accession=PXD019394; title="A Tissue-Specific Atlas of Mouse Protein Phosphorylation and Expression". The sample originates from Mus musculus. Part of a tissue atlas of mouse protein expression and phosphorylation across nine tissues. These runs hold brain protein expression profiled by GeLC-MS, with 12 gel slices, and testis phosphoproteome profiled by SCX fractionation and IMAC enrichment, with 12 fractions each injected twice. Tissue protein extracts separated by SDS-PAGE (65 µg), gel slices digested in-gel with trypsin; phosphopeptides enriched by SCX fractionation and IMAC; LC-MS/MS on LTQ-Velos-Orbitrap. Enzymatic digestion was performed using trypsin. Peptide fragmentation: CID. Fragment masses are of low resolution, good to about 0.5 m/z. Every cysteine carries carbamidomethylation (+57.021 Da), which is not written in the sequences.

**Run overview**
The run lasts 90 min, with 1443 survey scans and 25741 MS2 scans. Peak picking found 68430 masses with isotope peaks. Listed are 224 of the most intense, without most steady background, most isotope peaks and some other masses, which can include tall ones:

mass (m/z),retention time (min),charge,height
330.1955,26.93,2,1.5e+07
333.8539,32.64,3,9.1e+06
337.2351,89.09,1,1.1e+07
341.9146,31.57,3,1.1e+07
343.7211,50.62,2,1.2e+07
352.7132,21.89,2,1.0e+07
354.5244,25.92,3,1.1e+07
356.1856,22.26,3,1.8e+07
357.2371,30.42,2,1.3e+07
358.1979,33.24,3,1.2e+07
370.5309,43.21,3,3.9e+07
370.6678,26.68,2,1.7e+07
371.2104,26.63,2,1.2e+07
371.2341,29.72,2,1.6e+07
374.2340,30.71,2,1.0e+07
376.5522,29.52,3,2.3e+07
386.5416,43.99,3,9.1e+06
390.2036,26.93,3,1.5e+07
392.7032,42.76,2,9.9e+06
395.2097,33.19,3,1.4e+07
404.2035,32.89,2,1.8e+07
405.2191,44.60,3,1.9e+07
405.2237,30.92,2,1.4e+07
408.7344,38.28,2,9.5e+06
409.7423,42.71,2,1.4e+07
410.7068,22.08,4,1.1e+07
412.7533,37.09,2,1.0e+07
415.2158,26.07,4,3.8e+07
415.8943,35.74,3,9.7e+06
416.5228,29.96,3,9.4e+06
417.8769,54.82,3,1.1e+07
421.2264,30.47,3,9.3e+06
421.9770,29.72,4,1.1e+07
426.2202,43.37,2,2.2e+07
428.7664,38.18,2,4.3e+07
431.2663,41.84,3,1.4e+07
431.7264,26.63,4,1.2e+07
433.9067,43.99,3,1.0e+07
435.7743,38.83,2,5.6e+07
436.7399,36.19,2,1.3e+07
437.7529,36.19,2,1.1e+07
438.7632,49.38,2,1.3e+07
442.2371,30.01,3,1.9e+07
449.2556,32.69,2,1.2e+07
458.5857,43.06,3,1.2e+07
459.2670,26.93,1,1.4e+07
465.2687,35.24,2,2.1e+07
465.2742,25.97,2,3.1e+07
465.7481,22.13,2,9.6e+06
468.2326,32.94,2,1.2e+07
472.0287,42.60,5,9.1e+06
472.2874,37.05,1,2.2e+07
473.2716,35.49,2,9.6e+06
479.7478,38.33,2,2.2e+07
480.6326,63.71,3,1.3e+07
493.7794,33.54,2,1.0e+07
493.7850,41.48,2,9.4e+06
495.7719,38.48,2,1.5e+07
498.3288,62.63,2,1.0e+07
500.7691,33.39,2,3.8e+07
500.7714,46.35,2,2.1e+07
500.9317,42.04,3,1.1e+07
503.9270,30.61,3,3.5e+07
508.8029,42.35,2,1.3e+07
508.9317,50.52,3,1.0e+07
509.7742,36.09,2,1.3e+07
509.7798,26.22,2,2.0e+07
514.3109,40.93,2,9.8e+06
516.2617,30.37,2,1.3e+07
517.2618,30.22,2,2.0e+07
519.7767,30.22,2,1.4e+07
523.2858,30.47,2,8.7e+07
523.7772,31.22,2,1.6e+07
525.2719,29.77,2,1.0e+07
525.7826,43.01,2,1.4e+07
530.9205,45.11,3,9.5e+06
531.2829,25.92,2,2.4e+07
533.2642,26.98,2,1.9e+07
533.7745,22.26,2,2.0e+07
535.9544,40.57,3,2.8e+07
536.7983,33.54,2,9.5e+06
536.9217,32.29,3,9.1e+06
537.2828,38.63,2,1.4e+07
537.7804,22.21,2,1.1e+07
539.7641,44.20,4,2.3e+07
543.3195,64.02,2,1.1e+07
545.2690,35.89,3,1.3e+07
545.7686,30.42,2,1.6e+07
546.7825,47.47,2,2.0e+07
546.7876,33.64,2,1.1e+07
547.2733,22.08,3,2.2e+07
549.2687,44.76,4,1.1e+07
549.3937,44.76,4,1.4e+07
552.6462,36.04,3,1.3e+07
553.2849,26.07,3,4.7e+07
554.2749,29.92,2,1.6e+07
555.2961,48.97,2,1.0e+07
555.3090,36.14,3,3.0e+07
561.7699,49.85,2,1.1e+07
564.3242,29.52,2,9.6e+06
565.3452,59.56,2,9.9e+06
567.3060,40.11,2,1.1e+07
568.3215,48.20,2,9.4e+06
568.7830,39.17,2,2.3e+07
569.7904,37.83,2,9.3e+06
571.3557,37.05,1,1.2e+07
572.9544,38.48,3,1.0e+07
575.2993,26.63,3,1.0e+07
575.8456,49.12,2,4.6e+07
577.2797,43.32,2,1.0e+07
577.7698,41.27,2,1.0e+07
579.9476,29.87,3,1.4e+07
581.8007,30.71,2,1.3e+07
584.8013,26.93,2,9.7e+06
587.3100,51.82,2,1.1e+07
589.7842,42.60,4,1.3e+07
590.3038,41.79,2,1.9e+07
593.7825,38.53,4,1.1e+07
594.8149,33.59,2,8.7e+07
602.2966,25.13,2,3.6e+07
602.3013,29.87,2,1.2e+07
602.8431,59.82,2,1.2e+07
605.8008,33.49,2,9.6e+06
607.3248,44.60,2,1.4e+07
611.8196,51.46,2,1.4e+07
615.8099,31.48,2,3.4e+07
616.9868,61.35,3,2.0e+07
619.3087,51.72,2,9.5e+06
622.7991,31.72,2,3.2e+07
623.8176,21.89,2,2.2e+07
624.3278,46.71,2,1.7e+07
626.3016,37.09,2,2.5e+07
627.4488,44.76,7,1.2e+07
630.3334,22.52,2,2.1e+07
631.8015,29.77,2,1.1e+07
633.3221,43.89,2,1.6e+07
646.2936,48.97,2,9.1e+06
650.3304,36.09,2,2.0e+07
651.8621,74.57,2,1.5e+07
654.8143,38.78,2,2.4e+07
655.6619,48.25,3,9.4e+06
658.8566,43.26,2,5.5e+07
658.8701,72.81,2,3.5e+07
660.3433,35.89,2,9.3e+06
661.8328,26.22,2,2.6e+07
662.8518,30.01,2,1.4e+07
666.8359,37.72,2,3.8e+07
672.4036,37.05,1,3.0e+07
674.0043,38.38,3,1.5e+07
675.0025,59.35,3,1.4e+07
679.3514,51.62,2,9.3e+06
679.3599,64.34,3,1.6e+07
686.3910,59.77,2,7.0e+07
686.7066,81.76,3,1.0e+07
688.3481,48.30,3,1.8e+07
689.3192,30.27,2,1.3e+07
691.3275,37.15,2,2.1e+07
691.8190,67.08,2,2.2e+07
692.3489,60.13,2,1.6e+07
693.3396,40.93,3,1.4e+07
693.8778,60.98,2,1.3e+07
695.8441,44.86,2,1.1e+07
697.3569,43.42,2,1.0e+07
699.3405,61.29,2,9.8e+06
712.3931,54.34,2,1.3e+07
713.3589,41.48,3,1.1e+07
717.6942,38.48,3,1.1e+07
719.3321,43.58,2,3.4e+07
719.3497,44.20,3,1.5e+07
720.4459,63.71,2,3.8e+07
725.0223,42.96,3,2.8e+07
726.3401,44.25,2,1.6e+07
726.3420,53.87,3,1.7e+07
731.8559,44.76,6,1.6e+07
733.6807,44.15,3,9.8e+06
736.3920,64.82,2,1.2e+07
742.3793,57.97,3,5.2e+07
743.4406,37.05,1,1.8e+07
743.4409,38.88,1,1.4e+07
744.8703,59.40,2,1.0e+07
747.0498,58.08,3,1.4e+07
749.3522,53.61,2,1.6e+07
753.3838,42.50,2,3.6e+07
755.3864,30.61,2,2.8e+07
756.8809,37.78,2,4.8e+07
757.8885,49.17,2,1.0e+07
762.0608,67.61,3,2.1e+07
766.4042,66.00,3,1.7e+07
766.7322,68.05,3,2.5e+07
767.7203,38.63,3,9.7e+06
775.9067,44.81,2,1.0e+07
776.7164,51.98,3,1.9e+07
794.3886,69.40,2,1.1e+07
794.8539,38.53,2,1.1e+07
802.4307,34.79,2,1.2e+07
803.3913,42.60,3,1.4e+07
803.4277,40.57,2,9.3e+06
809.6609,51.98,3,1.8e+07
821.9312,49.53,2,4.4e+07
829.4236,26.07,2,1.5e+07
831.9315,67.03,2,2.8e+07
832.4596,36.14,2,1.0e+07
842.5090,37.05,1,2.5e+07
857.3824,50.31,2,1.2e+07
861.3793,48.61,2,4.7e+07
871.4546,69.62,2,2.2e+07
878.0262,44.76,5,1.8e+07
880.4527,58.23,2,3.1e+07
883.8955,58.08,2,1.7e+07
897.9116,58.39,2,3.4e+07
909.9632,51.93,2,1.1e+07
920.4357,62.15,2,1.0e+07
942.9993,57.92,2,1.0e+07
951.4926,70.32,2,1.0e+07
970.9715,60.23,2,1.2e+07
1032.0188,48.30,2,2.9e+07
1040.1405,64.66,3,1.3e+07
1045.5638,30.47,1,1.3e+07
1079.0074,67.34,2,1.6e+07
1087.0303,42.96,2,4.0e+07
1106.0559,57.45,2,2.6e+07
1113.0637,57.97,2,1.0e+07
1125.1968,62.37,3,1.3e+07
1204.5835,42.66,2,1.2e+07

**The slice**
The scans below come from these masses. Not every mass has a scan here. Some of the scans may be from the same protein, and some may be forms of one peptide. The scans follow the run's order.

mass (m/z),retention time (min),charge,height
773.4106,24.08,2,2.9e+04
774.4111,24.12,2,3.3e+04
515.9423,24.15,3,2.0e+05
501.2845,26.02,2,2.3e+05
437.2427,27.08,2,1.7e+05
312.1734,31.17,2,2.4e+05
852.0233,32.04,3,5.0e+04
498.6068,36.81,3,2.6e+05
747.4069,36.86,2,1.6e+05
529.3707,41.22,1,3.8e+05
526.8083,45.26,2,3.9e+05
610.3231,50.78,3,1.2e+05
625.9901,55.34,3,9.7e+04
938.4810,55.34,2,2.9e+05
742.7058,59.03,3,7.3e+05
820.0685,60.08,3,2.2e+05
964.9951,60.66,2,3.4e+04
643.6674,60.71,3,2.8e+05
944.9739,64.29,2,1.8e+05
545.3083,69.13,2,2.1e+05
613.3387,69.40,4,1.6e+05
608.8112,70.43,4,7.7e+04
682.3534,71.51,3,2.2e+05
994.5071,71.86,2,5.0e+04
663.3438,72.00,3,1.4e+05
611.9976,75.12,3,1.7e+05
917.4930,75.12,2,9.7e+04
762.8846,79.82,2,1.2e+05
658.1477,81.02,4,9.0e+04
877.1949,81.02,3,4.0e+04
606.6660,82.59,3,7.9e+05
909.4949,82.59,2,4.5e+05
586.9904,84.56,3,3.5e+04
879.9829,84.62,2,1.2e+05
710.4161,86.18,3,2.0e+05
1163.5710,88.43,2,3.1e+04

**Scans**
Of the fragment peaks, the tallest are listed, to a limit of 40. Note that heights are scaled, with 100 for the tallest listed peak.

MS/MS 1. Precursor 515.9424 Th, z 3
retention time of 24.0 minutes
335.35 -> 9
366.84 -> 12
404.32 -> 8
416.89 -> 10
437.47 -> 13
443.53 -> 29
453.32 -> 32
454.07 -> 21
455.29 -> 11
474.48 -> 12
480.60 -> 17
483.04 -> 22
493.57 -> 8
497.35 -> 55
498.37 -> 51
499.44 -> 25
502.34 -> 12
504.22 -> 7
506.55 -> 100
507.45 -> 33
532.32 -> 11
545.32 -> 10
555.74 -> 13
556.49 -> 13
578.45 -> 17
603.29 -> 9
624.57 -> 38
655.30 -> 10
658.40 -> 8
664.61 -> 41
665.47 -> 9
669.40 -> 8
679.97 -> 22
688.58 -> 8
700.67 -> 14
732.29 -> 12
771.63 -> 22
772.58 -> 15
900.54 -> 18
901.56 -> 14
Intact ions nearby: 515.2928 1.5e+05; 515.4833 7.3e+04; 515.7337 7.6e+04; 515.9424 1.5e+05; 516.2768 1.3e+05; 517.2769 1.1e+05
What each peak is:
- y6^2, 335.35
- y12^3, 416.89
- y5, 532.32
- y11^2, 555.74
- y12^2, 624.57
- y6, 669.40
- y13^2, 688.58
- b14^2, 700.67
Top hit: VAQHLTGAVHGDNVK [secure]

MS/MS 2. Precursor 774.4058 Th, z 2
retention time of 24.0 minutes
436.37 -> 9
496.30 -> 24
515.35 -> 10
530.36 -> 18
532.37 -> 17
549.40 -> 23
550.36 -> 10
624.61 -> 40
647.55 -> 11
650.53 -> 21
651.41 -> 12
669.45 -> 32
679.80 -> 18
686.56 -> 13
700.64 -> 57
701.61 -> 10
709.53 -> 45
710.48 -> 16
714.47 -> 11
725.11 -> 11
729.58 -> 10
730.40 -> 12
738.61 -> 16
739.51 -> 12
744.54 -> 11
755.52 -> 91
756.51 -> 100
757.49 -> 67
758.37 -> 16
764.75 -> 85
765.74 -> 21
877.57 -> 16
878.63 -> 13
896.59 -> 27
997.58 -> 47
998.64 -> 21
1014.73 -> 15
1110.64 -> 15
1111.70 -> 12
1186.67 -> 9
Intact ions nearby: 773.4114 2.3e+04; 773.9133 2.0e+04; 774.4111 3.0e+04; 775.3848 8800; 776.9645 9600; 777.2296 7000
What each peak is:
- b4, 436.37
- y5-NH3, 515.35
- y5 or b5-NH3, 532.37
- b5, 549.40
- b5 isotope, 550.36
- y12^2, 624.61
- b6, 650.53
- y6, 669.45
- b14^2, 700.64
- precursor-H2O^2, 764.75
- b9, 877.57
- y9, 896.59
- y10, 997.58
- y10 isotope, 998.64
- b10, 1014.73
- y11, 1110.64
- y11 isotope, 1111.70
- b12, 1186.67
Top hit: VAQHLTGAVHGDNVK as its M+2 isotope [probable]

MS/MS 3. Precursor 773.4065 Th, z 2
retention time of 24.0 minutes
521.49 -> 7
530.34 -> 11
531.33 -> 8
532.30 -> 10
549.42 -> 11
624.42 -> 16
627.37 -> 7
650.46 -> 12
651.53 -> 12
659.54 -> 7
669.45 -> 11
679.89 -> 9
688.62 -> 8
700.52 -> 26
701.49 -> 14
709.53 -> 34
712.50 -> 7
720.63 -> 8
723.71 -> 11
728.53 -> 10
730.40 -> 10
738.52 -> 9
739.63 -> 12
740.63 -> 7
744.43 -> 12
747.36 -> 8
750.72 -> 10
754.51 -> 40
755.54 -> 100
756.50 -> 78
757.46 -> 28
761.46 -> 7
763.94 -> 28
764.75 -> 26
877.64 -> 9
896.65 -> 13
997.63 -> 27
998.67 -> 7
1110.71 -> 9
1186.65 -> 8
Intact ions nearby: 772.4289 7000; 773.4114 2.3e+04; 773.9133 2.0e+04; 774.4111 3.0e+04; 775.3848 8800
The same neutral mass as scan 1, at another charge and at about the same time. The peaks in common include scan 1's b14^2, y6, y12^2 and y13^2.
What each peak is:
- a5, 521.49
- y5 or b5-NH3, 532.30
- b5, 549.42
- y12^2, 624.42
- b6, 650.46
- y6, 669.45
- y13^2, 688.62
- b14^2, 700.52
- b8-NH3, 761.46
- b9, 877.64
- y9, 896.65
- y10, 997.63
- y10 isotope, 998.67
- y11, 1110.71
- b12, 1186.65
Top hit: VAQHLTGAVHGDNVK [secure]

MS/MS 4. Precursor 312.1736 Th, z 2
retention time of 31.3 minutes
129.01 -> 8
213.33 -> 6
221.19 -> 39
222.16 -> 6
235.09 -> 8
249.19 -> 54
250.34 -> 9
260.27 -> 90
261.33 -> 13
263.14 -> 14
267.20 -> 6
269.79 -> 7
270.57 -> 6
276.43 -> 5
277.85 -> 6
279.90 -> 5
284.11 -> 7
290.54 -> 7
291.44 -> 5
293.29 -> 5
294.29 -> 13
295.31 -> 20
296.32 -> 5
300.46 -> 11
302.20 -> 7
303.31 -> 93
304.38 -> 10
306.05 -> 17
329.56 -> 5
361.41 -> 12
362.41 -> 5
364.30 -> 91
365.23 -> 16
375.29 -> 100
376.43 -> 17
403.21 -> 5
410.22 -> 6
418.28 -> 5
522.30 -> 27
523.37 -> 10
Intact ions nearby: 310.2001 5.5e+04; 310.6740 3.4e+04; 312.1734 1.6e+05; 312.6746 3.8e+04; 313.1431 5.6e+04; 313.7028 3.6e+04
What each peak is: none
Top hit: none found

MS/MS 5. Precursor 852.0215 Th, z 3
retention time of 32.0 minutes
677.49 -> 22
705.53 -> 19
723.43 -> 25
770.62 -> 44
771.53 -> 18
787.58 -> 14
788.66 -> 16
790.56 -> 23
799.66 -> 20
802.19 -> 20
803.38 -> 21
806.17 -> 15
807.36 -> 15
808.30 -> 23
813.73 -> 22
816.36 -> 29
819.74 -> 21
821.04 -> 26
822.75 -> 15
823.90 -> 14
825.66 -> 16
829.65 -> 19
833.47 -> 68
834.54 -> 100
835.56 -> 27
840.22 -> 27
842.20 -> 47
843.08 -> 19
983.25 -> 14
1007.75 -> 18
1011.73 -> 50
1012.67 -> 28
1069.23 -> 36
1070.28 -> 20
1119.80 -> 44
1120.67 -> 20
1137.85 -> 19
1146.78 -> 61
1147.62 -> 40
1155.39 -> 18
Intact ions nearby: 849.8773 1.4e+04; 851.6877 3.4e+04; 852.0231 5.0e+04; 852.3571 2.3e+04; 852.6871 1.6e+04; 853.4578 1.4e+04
What each peak is:
- y5, 677.49
- y22^3, 770.62
- y6, 790.56
- y18^2, 983.25
- b20^2, 1007.75
- y19^2, 1011.73
- y20^2, 1069.23
- y21^2, 1119.80
- b22^2, 1146.78
- y22^2, 1155.39
Top hit: DEATDGGGDNKEGEDSSVIHYDDK as its M+1 isotope [uncertain]; or DEATDGGGDN(deam)KEGEDSSVIHYDDK [outside chance]

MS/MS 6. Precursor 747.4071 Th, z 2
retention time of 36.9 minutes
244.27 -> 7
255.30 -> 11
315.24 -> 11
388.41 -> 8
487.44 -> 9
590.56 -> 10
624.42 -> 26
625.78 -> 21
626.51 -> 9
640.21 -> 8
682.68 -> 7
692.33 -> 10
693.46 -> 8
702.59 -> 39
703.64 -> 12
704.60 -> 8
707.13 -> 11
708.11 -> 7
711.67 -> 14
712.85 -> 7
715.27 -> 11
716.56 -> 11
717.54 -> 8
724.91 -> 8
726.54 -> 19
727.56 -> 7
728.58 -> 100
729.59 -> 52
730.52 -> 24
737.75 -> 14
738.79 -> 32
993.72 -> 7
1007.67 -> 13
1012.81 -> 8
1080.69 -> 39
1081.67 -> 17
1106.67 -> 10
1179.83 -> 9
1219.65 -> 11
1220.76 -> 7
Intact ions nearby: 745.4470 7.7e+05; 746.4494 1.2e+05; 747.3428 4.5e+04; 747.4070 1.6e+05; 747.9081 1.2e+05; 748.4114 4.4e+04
What each peak is:
- b2, 244.27
- b3, 315.24
- y3, 388.41
- y4, 487.44
- y10^2, 590.56
- y5, 624.42
- precursor-H2O^2, 738.79
- y8, 993.72
- b9, 1007.67
- y9, 1080.69
- y9 isotope, 1081.67
- b10, 1106.67
- y10, 1179.83
- b11, 1219.65
- b11 isotope, 1220.76
Top hit: NEAVSQQIHVLQK [secure]

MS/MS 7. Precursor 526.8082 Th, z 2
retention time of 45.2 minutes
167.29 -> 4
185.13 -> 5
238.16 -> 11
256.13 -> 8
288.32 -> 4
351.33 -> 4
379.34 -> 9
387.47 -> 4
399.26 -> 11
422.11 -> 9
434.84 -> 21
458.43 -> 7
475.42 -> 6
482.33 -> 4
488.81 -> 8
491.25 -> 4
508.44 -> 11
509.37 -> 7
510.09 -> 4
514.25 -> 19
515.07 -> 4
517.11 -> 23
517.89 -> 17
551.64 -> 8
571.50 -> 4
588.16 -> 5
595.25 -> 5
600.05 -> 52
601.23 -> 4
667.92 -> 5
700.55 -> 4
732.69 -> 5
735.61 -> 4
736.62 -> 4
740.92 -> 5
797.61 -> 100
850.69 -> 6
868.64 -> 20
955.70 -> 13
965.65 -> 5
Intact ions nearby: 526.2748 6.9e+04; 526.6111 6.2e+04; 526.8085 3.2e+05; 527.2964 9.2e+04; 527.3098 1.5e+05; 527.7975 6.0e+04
What each peak is:
- b2-H2O, 167.29
- b2, 185.13
- b3-H2O, 238.16
- b3, 256.13
- y2, 288.32
- y3, 387.47
- y7^2, 399.26
- y8^2, 434.84
- y4, 458.43
- b5, 482.33
- y5, 571.50
- y6, 700.55
- y7, 797.61
- y8, 868.64
- y9, 955.70
Top hit: PSAPEIAVIR [secure]

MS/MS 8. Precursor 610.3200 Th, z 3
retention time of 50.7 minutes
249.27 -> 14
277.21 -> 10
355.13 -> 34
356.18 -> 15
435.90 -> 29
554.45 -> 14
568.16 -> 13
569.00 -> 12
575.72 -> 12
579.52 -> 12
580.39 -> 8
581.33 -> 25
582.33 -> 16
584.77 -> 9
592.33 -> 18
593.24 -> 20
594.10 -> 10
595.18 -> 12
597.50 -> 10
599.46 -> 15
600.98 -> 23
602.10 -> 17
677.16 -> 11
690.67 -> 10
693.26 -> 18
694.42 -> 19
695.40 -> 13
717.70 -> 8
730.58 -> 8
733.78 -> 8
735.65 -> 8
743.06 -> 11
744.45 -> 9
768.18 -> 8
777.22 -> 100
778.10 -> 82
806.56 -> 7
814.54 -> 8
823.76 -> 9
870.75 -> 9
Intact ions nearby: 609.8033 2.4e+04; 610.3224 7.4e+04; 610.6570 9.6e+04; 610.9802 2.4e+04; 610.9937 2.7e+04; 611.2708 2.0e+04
What each peak is:
- b2, 277.21
- b10^2, 568.16
- y5, 581.33
- y6, 694.42
- y14^2, 777.22
Top hit: YLAQKPYTGLISESMK [probable]

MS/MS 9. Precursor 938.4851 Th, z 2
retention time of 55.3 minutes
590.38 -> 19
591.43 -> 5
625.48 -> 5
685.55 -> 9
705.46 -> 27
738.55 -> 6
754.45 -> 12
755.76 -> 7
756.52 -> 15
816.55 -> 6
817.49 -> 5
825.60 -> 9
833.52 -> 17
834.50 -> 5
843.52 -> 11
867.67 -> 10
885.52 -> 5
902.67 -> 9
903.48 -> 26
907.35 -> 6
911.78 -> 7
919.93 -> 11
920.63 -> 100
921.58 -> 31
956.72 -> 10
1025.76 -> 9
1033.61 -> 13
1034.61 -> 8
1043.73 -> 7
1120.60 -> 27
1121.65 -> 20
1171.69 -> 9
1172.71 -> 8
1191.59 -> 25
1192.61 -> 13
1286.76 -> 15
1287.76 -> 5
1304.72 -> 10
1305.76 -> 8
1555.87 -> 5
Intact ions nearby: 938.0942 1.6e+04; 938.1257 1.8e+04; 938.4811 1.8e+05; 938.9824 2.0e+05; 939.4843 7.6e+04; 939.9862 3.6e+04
What each peak is:
- y6, 590.38
- y6 isotope, 591.43
- b6, 685.55
- y7, 705.46
- b7-H2O, 738.55
- b7, 756.52
- y8-NH3, 816.55
- b8-H2O, 825.60
- y8, 833.52
- y8 isotope, 834.50
- b8, 843.52
- y9-NH3, 903.48
- y9, 920.63
- y9 isotope, 921.58
- b9, 956.72
- y10, 1033.61
- y10 isotope, 1034.61
- b10, 1043.73
- y11, 1120.60
- y11 isotope, 1121.65
- b11, 1171.69
- b11 isotope, 1172.71
- y12, 1191.59
- y12 isotope, 1192.61
- b12, 1286.76
- y13, 1304.72
- y13 isotope, 1305.76
- b15, 1555.87
Top hit: LTDLEIASLSQDPTASSK [secure]

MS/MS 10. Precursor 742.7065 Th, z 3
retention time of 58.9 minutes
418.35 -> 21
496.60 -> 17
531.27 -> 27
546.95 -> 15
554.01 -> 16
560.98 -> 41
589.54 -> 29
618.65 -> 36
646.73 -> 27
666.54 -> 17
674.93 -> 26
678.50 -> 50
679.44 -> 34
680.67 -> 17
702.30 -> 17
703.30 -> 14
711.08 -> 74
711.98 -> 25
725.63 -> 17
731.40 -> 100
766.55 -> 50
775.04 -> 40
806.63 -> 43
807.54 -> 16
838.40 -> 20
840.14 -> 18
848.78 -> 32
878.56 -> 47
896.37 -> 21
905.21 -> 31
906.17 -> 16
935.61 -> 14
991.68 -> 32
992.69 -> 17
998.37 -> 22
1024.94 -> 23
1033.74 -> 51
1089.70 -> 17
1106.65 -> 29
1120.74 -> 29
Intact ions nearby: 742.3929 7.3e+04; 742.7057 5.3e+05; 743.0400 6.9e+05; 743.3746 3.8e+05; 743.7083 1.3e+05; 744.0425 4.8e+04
What each peak is: none
Top hit: no confident match

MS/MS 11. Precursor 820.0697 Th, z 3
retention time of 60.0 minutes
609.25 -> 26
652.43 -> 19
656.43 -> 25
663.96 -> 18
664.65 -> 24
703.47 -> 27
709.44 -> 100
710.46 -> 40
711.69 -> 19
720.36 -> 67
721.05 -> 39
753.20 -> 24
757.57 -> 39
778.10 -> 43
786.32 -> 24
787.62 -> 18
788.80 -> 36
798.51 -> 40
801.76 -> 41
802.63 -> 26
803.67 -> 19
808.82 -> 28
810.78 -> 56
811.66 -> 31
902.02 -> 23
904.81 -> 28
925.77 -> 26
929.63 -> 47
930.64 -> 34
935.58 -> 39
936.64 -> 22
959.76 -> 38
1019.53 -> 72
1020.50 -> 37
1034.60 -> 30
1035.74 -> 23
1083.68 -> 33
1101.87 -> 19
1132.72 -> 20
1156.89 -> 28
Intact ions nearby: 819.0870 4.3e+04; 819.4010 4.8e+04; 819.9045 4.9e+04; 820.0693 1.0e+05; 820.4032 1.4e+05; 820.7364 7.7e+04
What each peak is:
- b6, 609.25
- y6, 656.43
- b13^2, 663.96
- b14^2, 720.36
- y7, 757.57
- b15^2, 778.10
- b17^2, 902.02
- y8, 904.81
- y17^2, 925.77
- b18^2, 959.76
- y9, 1019.53
- y9 isotope, 1020.50
- y10, 1132.72
- b22^2, 1156.89
Top hit: LESHAAPCSSSAQLDFTDPLLAK [probable]

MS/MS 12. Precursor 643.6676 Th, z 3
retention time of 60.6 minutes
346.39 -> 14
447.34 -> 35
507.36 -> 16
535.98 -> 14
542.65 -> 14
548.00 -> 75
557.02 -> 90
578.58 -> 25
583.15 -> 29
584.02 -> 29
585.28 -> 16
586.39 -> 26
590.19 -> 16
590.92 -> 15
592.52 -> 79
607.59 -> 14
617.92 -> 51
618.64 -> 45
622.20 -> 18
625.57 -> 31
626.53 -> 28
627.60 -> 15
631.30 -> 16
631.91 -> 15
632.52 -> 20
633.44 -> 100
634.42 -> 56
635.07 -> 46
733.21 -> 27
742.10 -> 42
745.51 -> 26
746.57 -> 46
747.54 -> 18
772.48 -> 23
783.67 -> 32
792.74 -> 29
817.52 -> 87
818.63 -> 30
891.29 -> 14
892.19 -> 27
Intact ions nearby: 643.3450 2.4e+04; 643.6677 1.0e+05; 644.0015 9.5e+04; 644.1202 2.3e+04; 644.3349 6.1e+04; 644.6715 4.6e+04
What each peak is:
- y3, 346.39
- y4, 447.34
- b8^2, 507.36
- b9-H2O^2, 548.00
- b9^2, 557.02
- b10^2, 592.52
- y5, 633.44
- b12^2, 742.10
- y6, 746.57
- y6 isotope, 747.54
- b13-H2O^2 or b6, 783.67
- b13^2, 792.74
- y7, 817.52
- y7 isotope, 818.63
- b15^2, 892.19
Top hit: IQHEFQETVALWTQAK [secure]

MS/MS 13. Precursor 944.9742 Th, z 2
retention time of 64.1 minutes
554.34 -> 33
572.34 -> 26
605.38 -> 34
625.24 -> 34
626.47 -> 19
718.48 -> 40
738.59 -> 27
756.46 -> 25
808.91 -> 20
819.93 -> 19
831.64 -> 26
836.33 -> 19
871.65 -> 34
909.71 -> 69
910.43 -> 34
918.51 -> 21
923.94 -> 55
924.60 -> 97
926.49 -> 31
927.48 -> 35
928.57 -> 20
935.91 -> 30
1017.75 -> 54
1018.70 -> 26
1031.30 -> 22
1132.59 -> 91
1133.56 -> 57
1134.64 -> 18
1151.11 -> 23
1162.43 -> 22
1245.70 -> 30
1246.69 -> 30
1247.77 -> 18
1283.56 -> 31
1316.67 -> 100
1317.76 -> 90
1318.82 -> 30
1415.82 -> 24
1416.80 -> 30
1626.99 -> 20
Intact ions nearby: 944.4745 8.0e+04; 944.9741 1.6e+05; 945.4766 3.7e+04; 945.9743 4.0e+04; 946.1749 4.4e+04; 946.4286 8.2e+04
What each peak is:
- b5-H2O, 554.34
- b5, 572.34
- y5, 605.38
- y6, 718.48
- b7-H2O, 738.59
- b7, 756.46
- y7, 831.64
- precursor-H2O^2, 935.91
- y9, 1017.75
- y9 isotope, 1018.70
- y10, 1132.59
- y10 isotope, 1133.56
- y11, 1245.70
- y12, 1316.67
- y12 isotope, 1317.76
- y13, 1415.82
Top hit: ESQQVALDGELLETMPK as its M+1 isotope [secure]

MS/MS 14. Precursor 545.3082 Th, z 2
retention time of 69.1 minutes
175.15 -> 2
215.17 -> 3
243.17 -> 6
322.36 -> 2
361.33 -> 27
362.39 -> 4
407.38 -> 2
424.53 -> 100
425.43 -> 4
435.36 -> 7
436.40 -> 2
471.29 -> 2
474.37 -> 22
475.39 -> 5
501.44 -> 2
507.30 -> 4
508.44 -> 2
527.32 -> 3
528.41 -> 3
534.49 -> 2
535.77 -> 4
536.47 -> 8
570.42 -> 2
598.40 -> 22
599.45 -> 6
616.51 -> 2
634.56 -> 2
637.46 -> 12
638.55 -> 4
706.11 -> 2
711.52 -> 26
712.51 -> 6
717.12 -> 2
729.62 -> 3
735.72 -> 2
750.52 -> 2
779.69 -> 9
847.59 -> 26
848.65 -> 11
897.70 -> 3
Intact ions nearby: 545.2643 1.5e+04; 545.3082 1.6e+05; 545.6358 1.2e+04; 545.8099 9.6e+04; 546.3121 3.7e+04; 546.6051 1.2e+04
What each peak is:
- y1, 175.15
- a2, 215.17
- b2, 243.17
- b3-H2O, 322.36
- y2, 361.33
- y2 isotope, 362.39
- y6^2, 424.53
- b4-H2O, 435.36
- b4-H2O isotope, 436.40
- y3, 474.37
- y3 isotope, 475.39
- precursor-H2O^2, 536.47
- b5-H2O, 598.40
- b5, 616.51
- y4, 637.46
- y4 isotope, 638.55
- b6-H2O, 711.52
- b6, 729.62
- y5, 750.52
- y6, 847.59
- y6 isotope, 848.65
- b7-H2O, 897.70
Top hit: ELPLYLWR [secure]

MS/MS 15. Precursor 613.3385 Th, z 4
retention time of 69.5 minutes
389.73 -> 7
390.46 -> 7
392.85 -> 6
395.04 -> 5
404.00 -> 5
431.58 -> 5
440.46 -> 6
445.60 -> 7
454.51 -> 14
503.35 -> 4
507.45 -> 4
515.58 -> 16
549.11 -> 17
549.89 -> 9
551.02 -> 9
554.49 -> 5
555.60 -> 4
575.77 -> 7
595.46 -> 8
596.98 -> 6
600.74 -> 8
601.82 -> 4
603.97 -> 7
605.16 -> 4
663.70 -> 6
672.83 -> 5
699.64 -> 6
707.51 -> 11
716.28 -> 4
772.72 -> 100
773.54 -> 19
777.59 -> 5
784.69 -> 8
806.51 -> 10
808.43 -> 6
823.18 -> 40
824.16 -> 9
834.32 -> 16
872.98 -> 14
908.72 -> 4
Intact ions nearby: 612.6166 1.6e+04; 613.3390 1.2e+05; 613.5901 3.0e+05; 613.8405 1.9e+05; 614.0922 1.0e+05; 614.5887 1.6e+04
What each peak is:
- b8^2, 454.51
- y13^3, 515.58
- y14^3, 549.11
- b11^2, 603.97
- b6, 707.51
- y13^2, 772.72
- b14^2, 777.59
- y6, 784.69
- b7, 806.51
- y14^2, 823.18
- b15^2, 834.32
- y15^2, 872.98
Top hit: WAHQALVTPSDHPLLPLIWQK [probable]

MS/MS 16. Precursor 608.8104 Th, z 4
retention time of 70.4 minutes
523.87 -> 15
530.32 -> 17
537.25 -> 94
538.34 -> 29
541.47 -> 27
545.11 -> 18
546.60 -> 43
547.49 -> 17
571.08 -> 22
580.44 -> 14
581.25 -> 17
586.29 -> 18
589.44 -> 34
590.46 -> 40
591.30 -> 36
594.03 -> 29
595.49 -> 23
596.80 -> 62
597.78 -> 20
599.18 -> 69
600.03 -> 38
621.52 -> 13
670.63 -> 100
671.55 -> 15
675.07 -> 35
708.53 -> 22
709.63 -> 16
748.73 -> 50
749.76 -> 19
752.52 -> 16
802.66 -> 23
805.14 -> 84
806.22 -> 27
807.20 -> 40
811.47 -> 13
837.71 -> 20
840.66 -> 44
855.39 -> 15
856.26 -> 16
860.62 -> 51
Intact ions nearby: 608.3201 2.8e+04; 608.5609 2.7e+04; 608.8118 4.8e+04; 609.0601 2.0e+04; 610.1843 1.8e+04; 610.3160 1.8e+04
What each peak is:
- y9^2, 546.60
- y5, 589.44
- b9^2, 596.80
- b10^2, 670.63
- y6, 752.52
- b13^2, 840.66
Top hit: HWTHLLLYQFPDQYSDVLR as its M+1 isotope [outside chance]

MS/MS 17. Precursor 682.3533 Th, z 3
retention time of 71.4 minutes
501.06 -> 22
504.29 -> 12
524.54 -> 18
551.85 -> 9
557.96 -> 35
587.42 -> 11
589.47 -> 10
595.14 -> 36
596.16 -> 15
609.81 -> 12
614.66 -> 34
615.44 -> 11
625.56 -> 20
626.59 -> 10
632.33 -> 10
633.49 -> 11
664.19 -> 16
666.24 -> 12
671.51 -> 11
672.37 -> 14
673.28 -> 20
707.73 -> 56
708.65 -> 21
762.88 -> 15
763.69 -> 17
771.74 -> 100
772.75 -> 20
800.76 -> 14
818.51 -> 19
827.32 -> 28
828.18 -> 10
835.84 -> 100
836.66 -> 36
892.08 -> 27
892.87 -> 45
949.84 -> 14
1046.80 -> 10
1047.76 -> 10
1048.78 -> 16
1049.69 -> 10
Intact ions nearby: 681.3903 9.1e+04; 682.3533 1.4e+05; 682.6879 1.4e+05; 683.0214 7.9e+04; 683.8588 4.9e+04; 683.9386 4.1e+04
What each peak is:
- y9^2, 501.06
- b4, 504.29
- y10^2, 557.96
- y5, 587.42
- y15^3, 595.14
- y11^2, 614.66
- b5, 632.33
- y16^3, 633.49
- y12^2, 707.73
- y13^2, 771.74
- b6, 818.51
- y14^2, 835.84
- y15^2, 892.08
- y16^2, 949.84
Top hit: FDIQQWLNSTKPPLSDR [secure]

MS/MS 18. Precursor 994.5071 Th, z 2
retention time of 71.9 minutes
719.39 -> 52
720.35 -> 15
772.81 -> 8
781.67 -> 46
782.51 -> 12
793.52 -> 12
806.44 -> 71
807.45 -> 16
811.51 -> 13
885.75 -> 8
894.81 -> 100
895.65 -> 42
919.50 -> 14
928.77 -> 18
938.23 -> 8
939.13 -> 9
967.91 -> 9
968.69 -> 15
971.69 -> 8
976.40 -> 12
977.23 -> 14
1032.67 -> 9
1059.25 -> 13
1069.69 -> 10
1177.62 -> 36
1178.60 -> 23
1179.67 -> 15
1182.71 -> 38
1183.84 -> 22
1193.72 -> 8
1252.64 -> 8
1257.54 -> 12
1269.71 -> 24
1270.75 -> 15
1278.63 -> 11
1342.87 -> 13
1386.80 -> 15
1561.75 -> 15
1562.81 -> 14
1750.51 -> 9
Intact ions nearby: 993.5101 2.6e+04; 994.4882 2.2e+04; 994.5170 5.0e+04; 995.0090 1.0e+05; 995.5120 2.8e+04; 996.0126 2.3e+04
What each peak is:
- y5, 719.39
- y5 isotope, 720.35
- y6, 806.44
- y6 isotope, 807.45
- b8-NH3, 811.51
- y7, 919.50
- y16^2, 938.23
- y8, 1032.67
- b10, 1069.69
- b11, 1182.71
- b11 isotope, 1183.84
- b12-NH3, 1252.64
- b12, 1269.71
- b12 isotope, 1270.75
Top hit: LLVQSSAEQLLSPECWK [probable]

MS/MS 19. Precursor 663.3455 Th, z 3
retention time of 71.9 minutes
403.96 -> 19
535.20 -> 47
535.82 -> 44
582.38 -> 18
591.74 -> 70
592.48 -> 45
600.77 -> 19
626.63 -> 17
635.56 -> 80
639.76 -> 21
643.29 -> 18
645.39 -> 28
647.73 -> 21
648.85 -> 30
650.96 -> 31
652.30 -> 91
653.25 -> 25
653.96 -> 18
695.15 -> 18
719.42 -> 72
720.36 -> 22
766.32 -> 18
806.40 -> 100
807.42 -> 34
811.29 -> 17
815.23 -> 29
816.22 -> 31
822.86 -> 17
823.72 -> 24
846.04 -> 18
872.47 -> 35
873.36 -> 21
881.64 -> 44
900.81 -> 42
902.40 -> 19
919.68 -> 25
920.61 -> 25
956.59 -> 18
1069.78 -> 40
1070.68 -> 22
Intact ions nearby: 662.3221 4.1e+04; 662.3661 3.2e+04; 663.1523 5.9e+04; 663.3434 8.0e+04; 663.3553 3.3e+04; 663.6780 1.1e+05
Same neutral mass as scan 18, at another charge and at about the same time. The peaks in common include that scan's b10, y5, y6 and y7.
What each peak is:
- y6^2, 403.96
- b10^2, 535.20
- b11^2, 591.74
- b12-H2O^2, 626.63
- b12^2, 635.56
- y10^2, 645.39
- y5, 719.42
- y5 isotope, 720.36
- y6, 806.40
- y6 isotope, 807.42
- y15^2, 881.64
- y7, 919.68
- b9, 956.59
- b10, 1069.78
- b10 isotope, 1070.68
Top hit: LLVQSSAEQLLSPECWK [probable]

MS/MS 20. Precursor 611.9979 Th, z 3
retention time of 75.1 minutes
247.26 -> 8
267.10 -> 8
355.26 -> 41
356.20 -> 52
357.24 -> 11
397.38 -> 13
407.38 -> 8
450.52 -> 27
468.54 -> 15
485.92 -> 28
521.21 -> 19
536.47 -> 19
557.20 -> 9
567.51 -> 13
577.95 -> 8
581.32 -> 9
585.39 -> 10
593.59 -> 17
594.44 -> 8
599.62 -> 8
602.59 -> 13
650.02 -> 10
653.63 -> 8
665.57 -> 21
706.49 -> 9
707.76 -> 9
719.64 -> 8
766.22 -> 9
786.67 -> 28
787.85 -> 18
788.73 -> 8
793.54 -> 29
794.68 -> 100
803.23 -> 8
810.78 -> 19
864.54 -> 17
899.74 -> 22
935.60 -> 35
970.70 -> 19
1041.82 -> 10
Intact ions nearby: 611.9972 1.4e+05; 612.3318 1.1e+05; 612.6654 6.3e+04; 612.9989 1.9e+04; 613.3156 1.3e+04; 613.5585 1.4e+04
What each peak is:
- b2, 247.26
- y6^2, 397.38
- y3, 407.38
- b9^2, 450.52
- y8^2, 468.54
- b10^2, 485.92
- y4, 536.47
- b12^2, 585.39
- b13^2, 650.02
- y5, 665.57
- y14^2, 766.22
- b8, 786.67
- b8 isotope, 787.85
- y6, 793.54
- y15^2, 794.68
- y7, 864.54
- b9, 899.74
- y8, 935.60
- b10, 970.70
- b11, 1041.82
Top hit: FVGGIAQIIAAQEEM(ox)LK [secure]

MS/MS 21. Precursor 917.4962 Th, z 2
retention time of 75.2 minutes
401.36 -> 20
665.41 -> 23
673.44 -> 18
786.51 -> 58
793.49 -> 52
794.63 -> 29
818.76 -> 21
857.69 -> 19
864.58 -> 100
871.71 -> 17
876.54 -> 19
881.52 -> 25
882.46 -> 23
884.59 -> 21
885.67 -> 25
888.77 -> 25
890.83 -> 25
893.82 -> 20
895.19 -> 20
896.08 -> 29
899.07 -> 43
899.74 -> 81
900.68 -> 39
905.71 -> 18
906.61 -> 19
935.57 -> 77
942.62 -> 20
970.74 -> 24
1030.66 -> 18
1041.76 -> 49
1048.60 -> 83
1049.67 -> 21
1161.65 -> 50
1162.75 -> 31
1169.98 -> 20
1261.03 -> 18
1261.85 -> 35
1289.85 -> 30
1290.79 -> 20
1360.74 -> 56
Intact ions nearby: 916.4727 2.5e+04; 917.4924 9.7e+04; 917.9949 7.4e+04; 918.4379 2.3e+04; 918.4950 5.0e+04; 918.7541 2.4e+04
Same neutral mass as scan 20, at another charge and at about the same time. Shared peaks include that scan's b8, b9, b10, b11, y5, y6, y7 and y8.
What each peak is:
- y5, 665.41
- b7, 673.44
- b8, 786.51
- y6, 793.49
- y6 isotope, 794.63
- y7, 864.58
- b9-H2O, 881.52
- b9, 899.74
- b9 isotope, 900.68
- y8, 935.57
- b10, 970.74
- y9-H2O, 1030.66
- b11, 1041.76
- y9, 1048.60
- y9 isotope, 1049.67
- y10, 1161.65
- y10 isotope, 1162.75
- b12, 1169.98
- y11, 1289.85
- y11 isotope, 1290.79
- y12, 1360.74
Top hit: FVGGIAQIIAAQEEM(ox)LK [secure]

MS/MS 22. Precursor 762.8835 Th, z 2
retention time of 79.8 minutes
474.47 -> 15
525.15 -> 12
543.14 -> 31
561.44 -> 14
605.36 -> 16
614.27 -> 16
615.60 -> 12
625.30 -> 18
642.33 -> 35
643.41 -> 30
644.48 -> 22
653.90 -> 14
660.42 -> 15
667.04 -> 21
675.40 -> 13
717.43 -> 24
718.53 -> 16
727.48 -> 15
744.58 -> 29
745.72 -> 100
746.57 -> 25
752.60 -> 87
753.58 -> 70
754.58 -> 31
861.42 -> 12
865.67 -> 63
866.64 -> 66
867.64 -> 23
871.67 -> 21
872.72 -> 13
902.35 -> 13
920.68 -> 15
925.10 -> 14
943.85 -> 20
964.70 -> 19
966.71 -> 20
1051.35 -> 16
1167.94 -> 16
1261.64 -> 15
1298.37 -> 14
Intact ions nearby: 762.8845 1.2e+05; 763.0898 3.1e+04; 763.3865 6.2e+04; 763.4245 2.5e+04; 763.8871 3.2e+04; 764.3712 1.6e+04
What each peak is:
- y4, 474.47
- b5-H2O, 543.14
- b5, 561.44
- y5, 605.36
- b6-H2O, 642.33
- b6, 660.42
- y6, 752.60
- y7, 865.67
- b8-H2O, 902.35
- b8, 920.68
- y8, 964.70
- b9, 1051.35
Top hit: EDNSDVIFMLLTK [probable]

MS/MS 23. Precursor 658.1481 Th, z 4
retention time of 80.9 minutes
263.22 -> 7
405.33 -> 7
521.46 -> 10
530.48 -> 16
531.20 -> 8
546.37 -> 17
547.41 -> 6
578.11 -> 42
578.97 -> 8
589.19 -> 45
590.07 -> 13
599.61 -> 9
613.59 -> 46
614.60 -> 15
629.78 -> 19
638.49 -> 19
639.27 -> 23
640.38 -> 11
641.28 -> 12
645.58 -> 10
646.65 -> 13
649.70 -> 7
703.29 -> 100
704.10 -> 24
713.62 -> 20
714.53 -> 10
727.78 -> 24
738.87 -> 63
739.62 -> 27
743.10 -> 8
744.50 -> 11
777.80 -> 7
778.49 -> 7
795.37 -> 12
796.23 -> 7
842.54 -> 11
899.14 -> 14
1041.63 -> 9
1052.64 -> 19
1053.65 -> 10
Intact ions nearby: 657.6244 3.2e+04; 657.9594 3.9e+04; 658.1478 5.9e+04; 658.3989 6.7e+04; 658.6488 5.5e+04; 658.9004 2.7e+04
What each peak is:
- b3, 405.33
- b9^2, 521.46
- y15^3, 530.48
- b10^2, 578.11
- y11^2, 589.19
- b11^2, 613.59
- y12^2, 638.49
- y13^2, 703.29
- b13^2, 727.78
- y14^2, 738.87
- b6, 744.50
- y7-H2O, 778.49
- y15^2, 795.37
- b9, 1041.63
Top hit: KLYPELPAEIAEVPALVAVKPLLR [probable]

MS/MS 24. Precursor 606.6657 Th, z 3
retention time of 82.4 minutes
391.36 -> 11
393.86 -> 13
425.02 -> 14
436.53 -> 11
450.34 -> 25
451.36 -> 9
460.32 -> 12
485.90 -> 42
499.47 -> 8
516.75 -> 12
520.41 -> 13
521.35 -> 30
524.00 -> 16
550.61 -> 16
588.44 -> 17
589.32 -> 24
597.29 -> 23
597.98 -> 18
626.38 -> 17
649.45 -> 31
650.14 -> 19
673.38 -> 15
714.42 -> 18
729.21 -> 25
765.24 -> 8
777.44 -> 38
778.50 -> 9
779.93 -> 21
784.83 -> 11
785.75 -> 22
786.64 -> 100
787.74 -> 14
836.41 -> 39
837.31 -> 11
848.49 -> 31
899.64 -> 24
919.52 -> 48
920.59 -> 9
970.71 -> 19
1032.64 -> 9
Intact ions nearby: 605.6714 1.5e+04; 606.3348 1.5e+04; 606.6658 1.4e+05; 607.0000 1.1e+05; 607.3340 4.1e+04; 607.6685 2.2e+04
Relative to scan 20, the neutral mass is about 16.00 Da lighter. Shared peaks include scan 20's b9, b9^2, b10, b10^2 and b13^2. Shifted by that mass: scan 20's y3 to 391.36, y4 to 520.41, y5 to 649.45, y6 to 777.44, y7 to 848.49.
What each peak is:
- y3, 391.36
- b8^2, 393.86
- y7^2, 425.02
- b9^2, 450.34
- y8^2, 460.32
- b10^2, 485.90
- y9^2, 516.75
- y4, 520.41
- b11^2, 521.35
- y5, 649.45
- b13^2, 650.14
- b14^2, 714.42
- y6, 777.44
- y6 isotope, 778.50
- b15^2, 779.93
- y15^2, 786.64
- b16^2 or y16^2, 836.41
- y7, 848.49
- b9, 899.64
- y8, 919.52
- y8 isotope, 920.59
- b10, 970.71
- y9, 1032.64
Top hit: FVGGIAQIIAAQEEMLK [secure]

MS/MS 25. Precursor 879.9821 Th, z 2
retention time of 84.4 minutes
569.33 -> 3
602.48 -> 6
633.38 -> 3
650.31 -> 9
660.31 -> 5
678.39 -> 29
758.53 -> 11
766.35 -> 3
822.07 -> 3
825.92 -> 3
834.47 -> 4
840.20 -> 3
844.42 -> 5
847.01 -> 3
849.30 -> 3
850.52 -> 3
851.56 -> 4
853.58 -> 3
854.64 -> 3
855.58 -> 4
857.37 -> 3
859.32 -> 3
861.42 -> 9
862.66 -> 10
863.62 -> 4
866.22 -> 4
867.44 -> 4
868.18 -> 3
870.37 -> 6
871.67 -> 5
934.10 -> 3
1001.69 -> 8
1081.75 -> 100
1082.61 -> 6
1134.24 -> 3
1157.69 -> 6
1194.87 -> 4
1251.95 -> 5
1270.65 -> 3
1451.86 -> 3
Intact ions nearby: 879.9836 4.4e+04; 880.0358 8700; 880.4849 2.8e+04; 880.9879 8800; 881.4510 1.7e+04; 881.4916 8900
What each peak is:
- y5, 602.48
- a6, 650.31
- b6-H2O, 660.31
- b6, 678.39
- y7, 758.53
- y8-H2O, 853.58
- y8, 871.67
- b9, 1001.69
- y10, 1081.75
- y10 isotope, 1082.61
- b11, 1157.69
- y11, 1194.87
- y12, 1251.95
- b12, 1270.65
- y14, 1451.86
Top hit: FCAEGIPLLGVLVQSR [secure]

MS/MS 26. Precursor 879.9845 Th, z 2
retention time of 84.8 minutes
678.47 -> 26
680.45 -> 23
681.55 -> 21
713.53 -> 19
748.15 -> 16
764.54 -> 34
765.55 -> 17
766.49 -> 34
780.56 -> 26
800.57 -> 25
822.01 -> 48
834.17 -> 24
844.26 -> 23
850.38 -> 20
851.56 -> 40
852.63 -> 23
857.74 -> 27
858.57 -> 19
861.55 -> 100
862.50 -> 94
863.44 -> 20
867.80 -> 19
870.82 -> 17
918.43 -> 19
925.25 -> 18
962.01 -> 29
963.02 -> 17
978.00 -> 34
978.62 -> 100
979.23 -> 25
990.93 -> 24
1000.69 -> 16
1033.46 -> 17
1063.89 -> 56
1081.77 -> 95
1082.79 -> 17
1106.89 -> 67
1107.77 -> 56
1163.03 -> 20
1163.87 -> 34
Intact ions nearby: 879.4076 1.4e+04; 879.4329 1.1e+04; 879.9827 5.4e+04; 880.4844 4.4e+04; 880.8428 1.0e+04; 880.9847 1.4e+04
What each peak is:
- b6, 678.47
- y10, 1081.77
- y10 isotope, 1082.79
Top hit: FCAEGIPLLGVLVQSR [uncertain]

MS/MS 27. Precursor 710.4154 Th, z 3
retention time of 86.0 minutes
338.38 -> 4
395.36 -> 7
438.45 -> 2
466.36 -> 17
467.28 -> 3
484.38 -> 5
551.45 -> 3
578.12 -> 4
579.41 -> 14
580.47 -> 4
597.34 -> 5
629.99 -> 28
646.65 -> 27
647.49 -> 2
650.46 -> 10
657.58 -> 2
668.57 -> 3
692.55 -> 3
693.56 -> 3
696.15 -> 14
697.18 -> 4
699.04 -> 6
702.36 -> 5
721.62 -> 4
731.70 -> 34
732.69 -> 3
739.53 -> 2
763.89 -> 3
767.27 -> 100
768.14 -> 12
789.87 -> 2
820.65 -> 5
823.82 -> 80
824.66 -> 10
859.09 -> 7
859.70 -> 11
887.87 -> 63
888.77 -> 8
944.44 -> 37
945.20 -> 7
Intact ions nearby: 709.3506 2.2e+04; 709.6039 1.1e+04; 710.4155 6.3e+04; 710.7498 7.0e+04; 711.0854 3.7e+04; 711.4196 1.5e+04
What each peak is:
- b5-H2O, 466.36
- b5-H2O isotope, 467.28
- b5, 484.38
- y10^2, 578.12
- b6-H2O, 579.41
- b6-H2O isotope, 580.47
- y18^3, 629.99
- y11^2, 646.65
- b7-H2O, 650.46
- b7, 668.57
- y12^2, 696.15
- y6, 702.36
- y13^2, 731.70
- b8, 739.53
- y14^2, 767.27
- y15^2, 823.82
- y16^2, 859.09
- y17^2, 887.87
- y18^2, 944.44
Top hit: ELLGAIAAVHPEIISVLLDR [secure]

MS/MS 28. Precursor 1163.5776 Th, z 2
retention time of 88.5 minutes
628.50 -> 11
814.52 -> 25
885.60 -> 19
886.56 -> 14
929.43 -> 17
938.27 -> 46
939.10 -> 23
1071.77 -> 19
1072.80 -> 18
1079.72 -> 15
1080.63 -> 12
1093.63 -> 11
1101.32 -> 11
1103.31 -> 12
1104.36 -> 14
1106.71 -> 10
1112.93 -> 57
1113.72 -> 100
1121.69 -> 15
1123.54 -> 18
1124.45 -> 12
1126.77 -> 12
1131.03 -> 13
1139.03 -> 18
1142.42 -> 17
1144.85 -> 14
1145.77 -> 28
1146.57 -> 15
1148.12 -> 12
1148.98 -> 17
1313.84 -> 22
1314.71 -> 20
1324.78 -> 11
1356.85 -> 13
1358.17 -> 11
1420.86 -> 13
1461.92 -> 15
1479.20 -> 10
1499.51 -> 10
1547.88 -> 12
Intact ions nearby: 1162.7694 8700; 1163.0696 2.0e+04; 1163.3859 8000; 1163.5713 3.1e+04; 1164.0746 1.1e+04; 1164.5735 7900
What each peak is:
- y5, 628.50
- y6, 814.52
- y7, 885.60
- y15^2, 938.27
- y8, 1071.77
- y10, 1313.84
- y10 isotope, 1314.71
- y12, 1547.88
Top hit: YGETPETSFNQWAWNLILR as its M+1 isotope [probable]

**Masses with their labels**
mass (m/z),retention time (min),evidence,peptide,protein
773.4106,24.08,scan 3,VAQHLTGAVHGDNVK,Epg5
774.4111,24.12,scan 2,VAQHLTGAVHGDNVK as its M+2 isotope,Epg5
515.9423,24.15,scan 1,VAQHLTGAVHGDNVK,Epg5
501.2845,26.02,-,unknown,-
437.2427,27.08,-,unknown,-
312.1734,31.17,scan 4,unknown,-
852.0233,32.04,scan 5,DEATDGGGDNKEGEDSSVIHYDDK as its M+1 isotope (only a guess),"Chd4, if the peptide is right"
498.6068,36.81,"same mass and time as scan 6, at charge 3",NEAVSQQIHVLQK,Epg5
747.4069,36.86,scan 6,NEAVSQQIHVLQK,Epg5
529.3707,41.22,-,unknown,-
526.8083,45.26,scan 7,PSAPEIAVIR,Epg5
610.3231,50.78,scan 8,YLAQKPYTGLISESMK,Epg5
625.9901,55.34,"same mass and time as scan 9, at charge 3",LTDLEIASLSQDPTASSK,Epg5
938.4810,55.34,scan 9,LTDLEIASLSQDPTASSK,Epg5
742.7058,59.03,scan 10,unknown,-
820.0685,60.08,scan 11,LESHAAPCSSSAQLDFTDPLLAK,Epg5
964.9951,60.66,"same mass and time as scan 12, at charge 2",IQHEFQETVALWTQAK,Epg5
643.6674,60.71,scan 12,IQHEFQETVALWTQAK,Epg5
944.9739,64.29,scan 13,ESQQVALDGELLETMPK as its M+1 isotope,Epg5
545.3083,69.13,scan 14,ELPLYLWR,Epg5
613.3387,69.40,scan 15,WAHQALVTPSDHPLLPLIWQK,Epg5
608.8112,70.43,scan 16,HWTHLLLYQFPDQYSDVLR as its M+1 isotope (only a guess),"Epg5, if the peptide is right"
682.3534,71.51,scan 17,FDIQQWLNSTKPPLSDR,Epg5
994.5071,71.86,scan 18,LLVQSSAEQLLSPECWK,Epg5
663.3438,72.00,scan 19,LLVQSSAEQLLSPECWK,Epg5
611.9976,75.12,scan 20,FVGGIAQIIAAQEEM(ox)LK,Tln2
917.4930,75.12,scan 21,FVGGIAQIIAAQEEM(ox)LK,Tln2
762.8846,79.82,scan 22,EDNSDVIFMLLTK,Epg5
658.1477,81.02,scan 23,KLYPELPAEIAEVPALVAVKPLLR,Epg5
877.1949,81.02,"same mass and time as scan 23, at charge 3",KLYPELPAEIAEVPALVAVKPLLR,Epg5
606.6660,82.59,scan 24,FVGGIAQIIAAQEEMLK,Tln2
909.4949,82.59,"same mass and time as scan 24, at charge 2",FVGGIAQIIAAQEEMLK,Tln2
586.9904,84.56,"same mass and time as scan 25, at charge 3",FCAEGIPLLGVLVQSR,Epg5
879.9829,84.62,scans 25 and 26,FCAEGIPLLGVLVQSR,Epg5
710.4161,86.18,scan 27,ELLGAIAAVHPEIISVLLDR,Epg5
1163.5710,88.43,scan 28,YGETPETSFNQWAWNLILR as its M+1 isotope,Epg5

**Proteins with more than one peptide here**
- Scans 1, 2, 3, 6, 7, 8, 9, 11, 12, 13, 14, 15, 17, 18, 19, 22, 23, 25, 27 and 28: 17 peptides of Ectopic P granules protein 5 homolog (Epg5, Q80TA9). These scans cover residues 210-233, 817-836, 854-871, 925-940, 951-969, 1031-1046, 1101-1115, 1287-1307, 1448-1486, 1548-1564, 1603-1615, 1749-1778, 1829-1845 and 1931-1948 of its 2572 residues. Scans 16 and 26 may belong here too.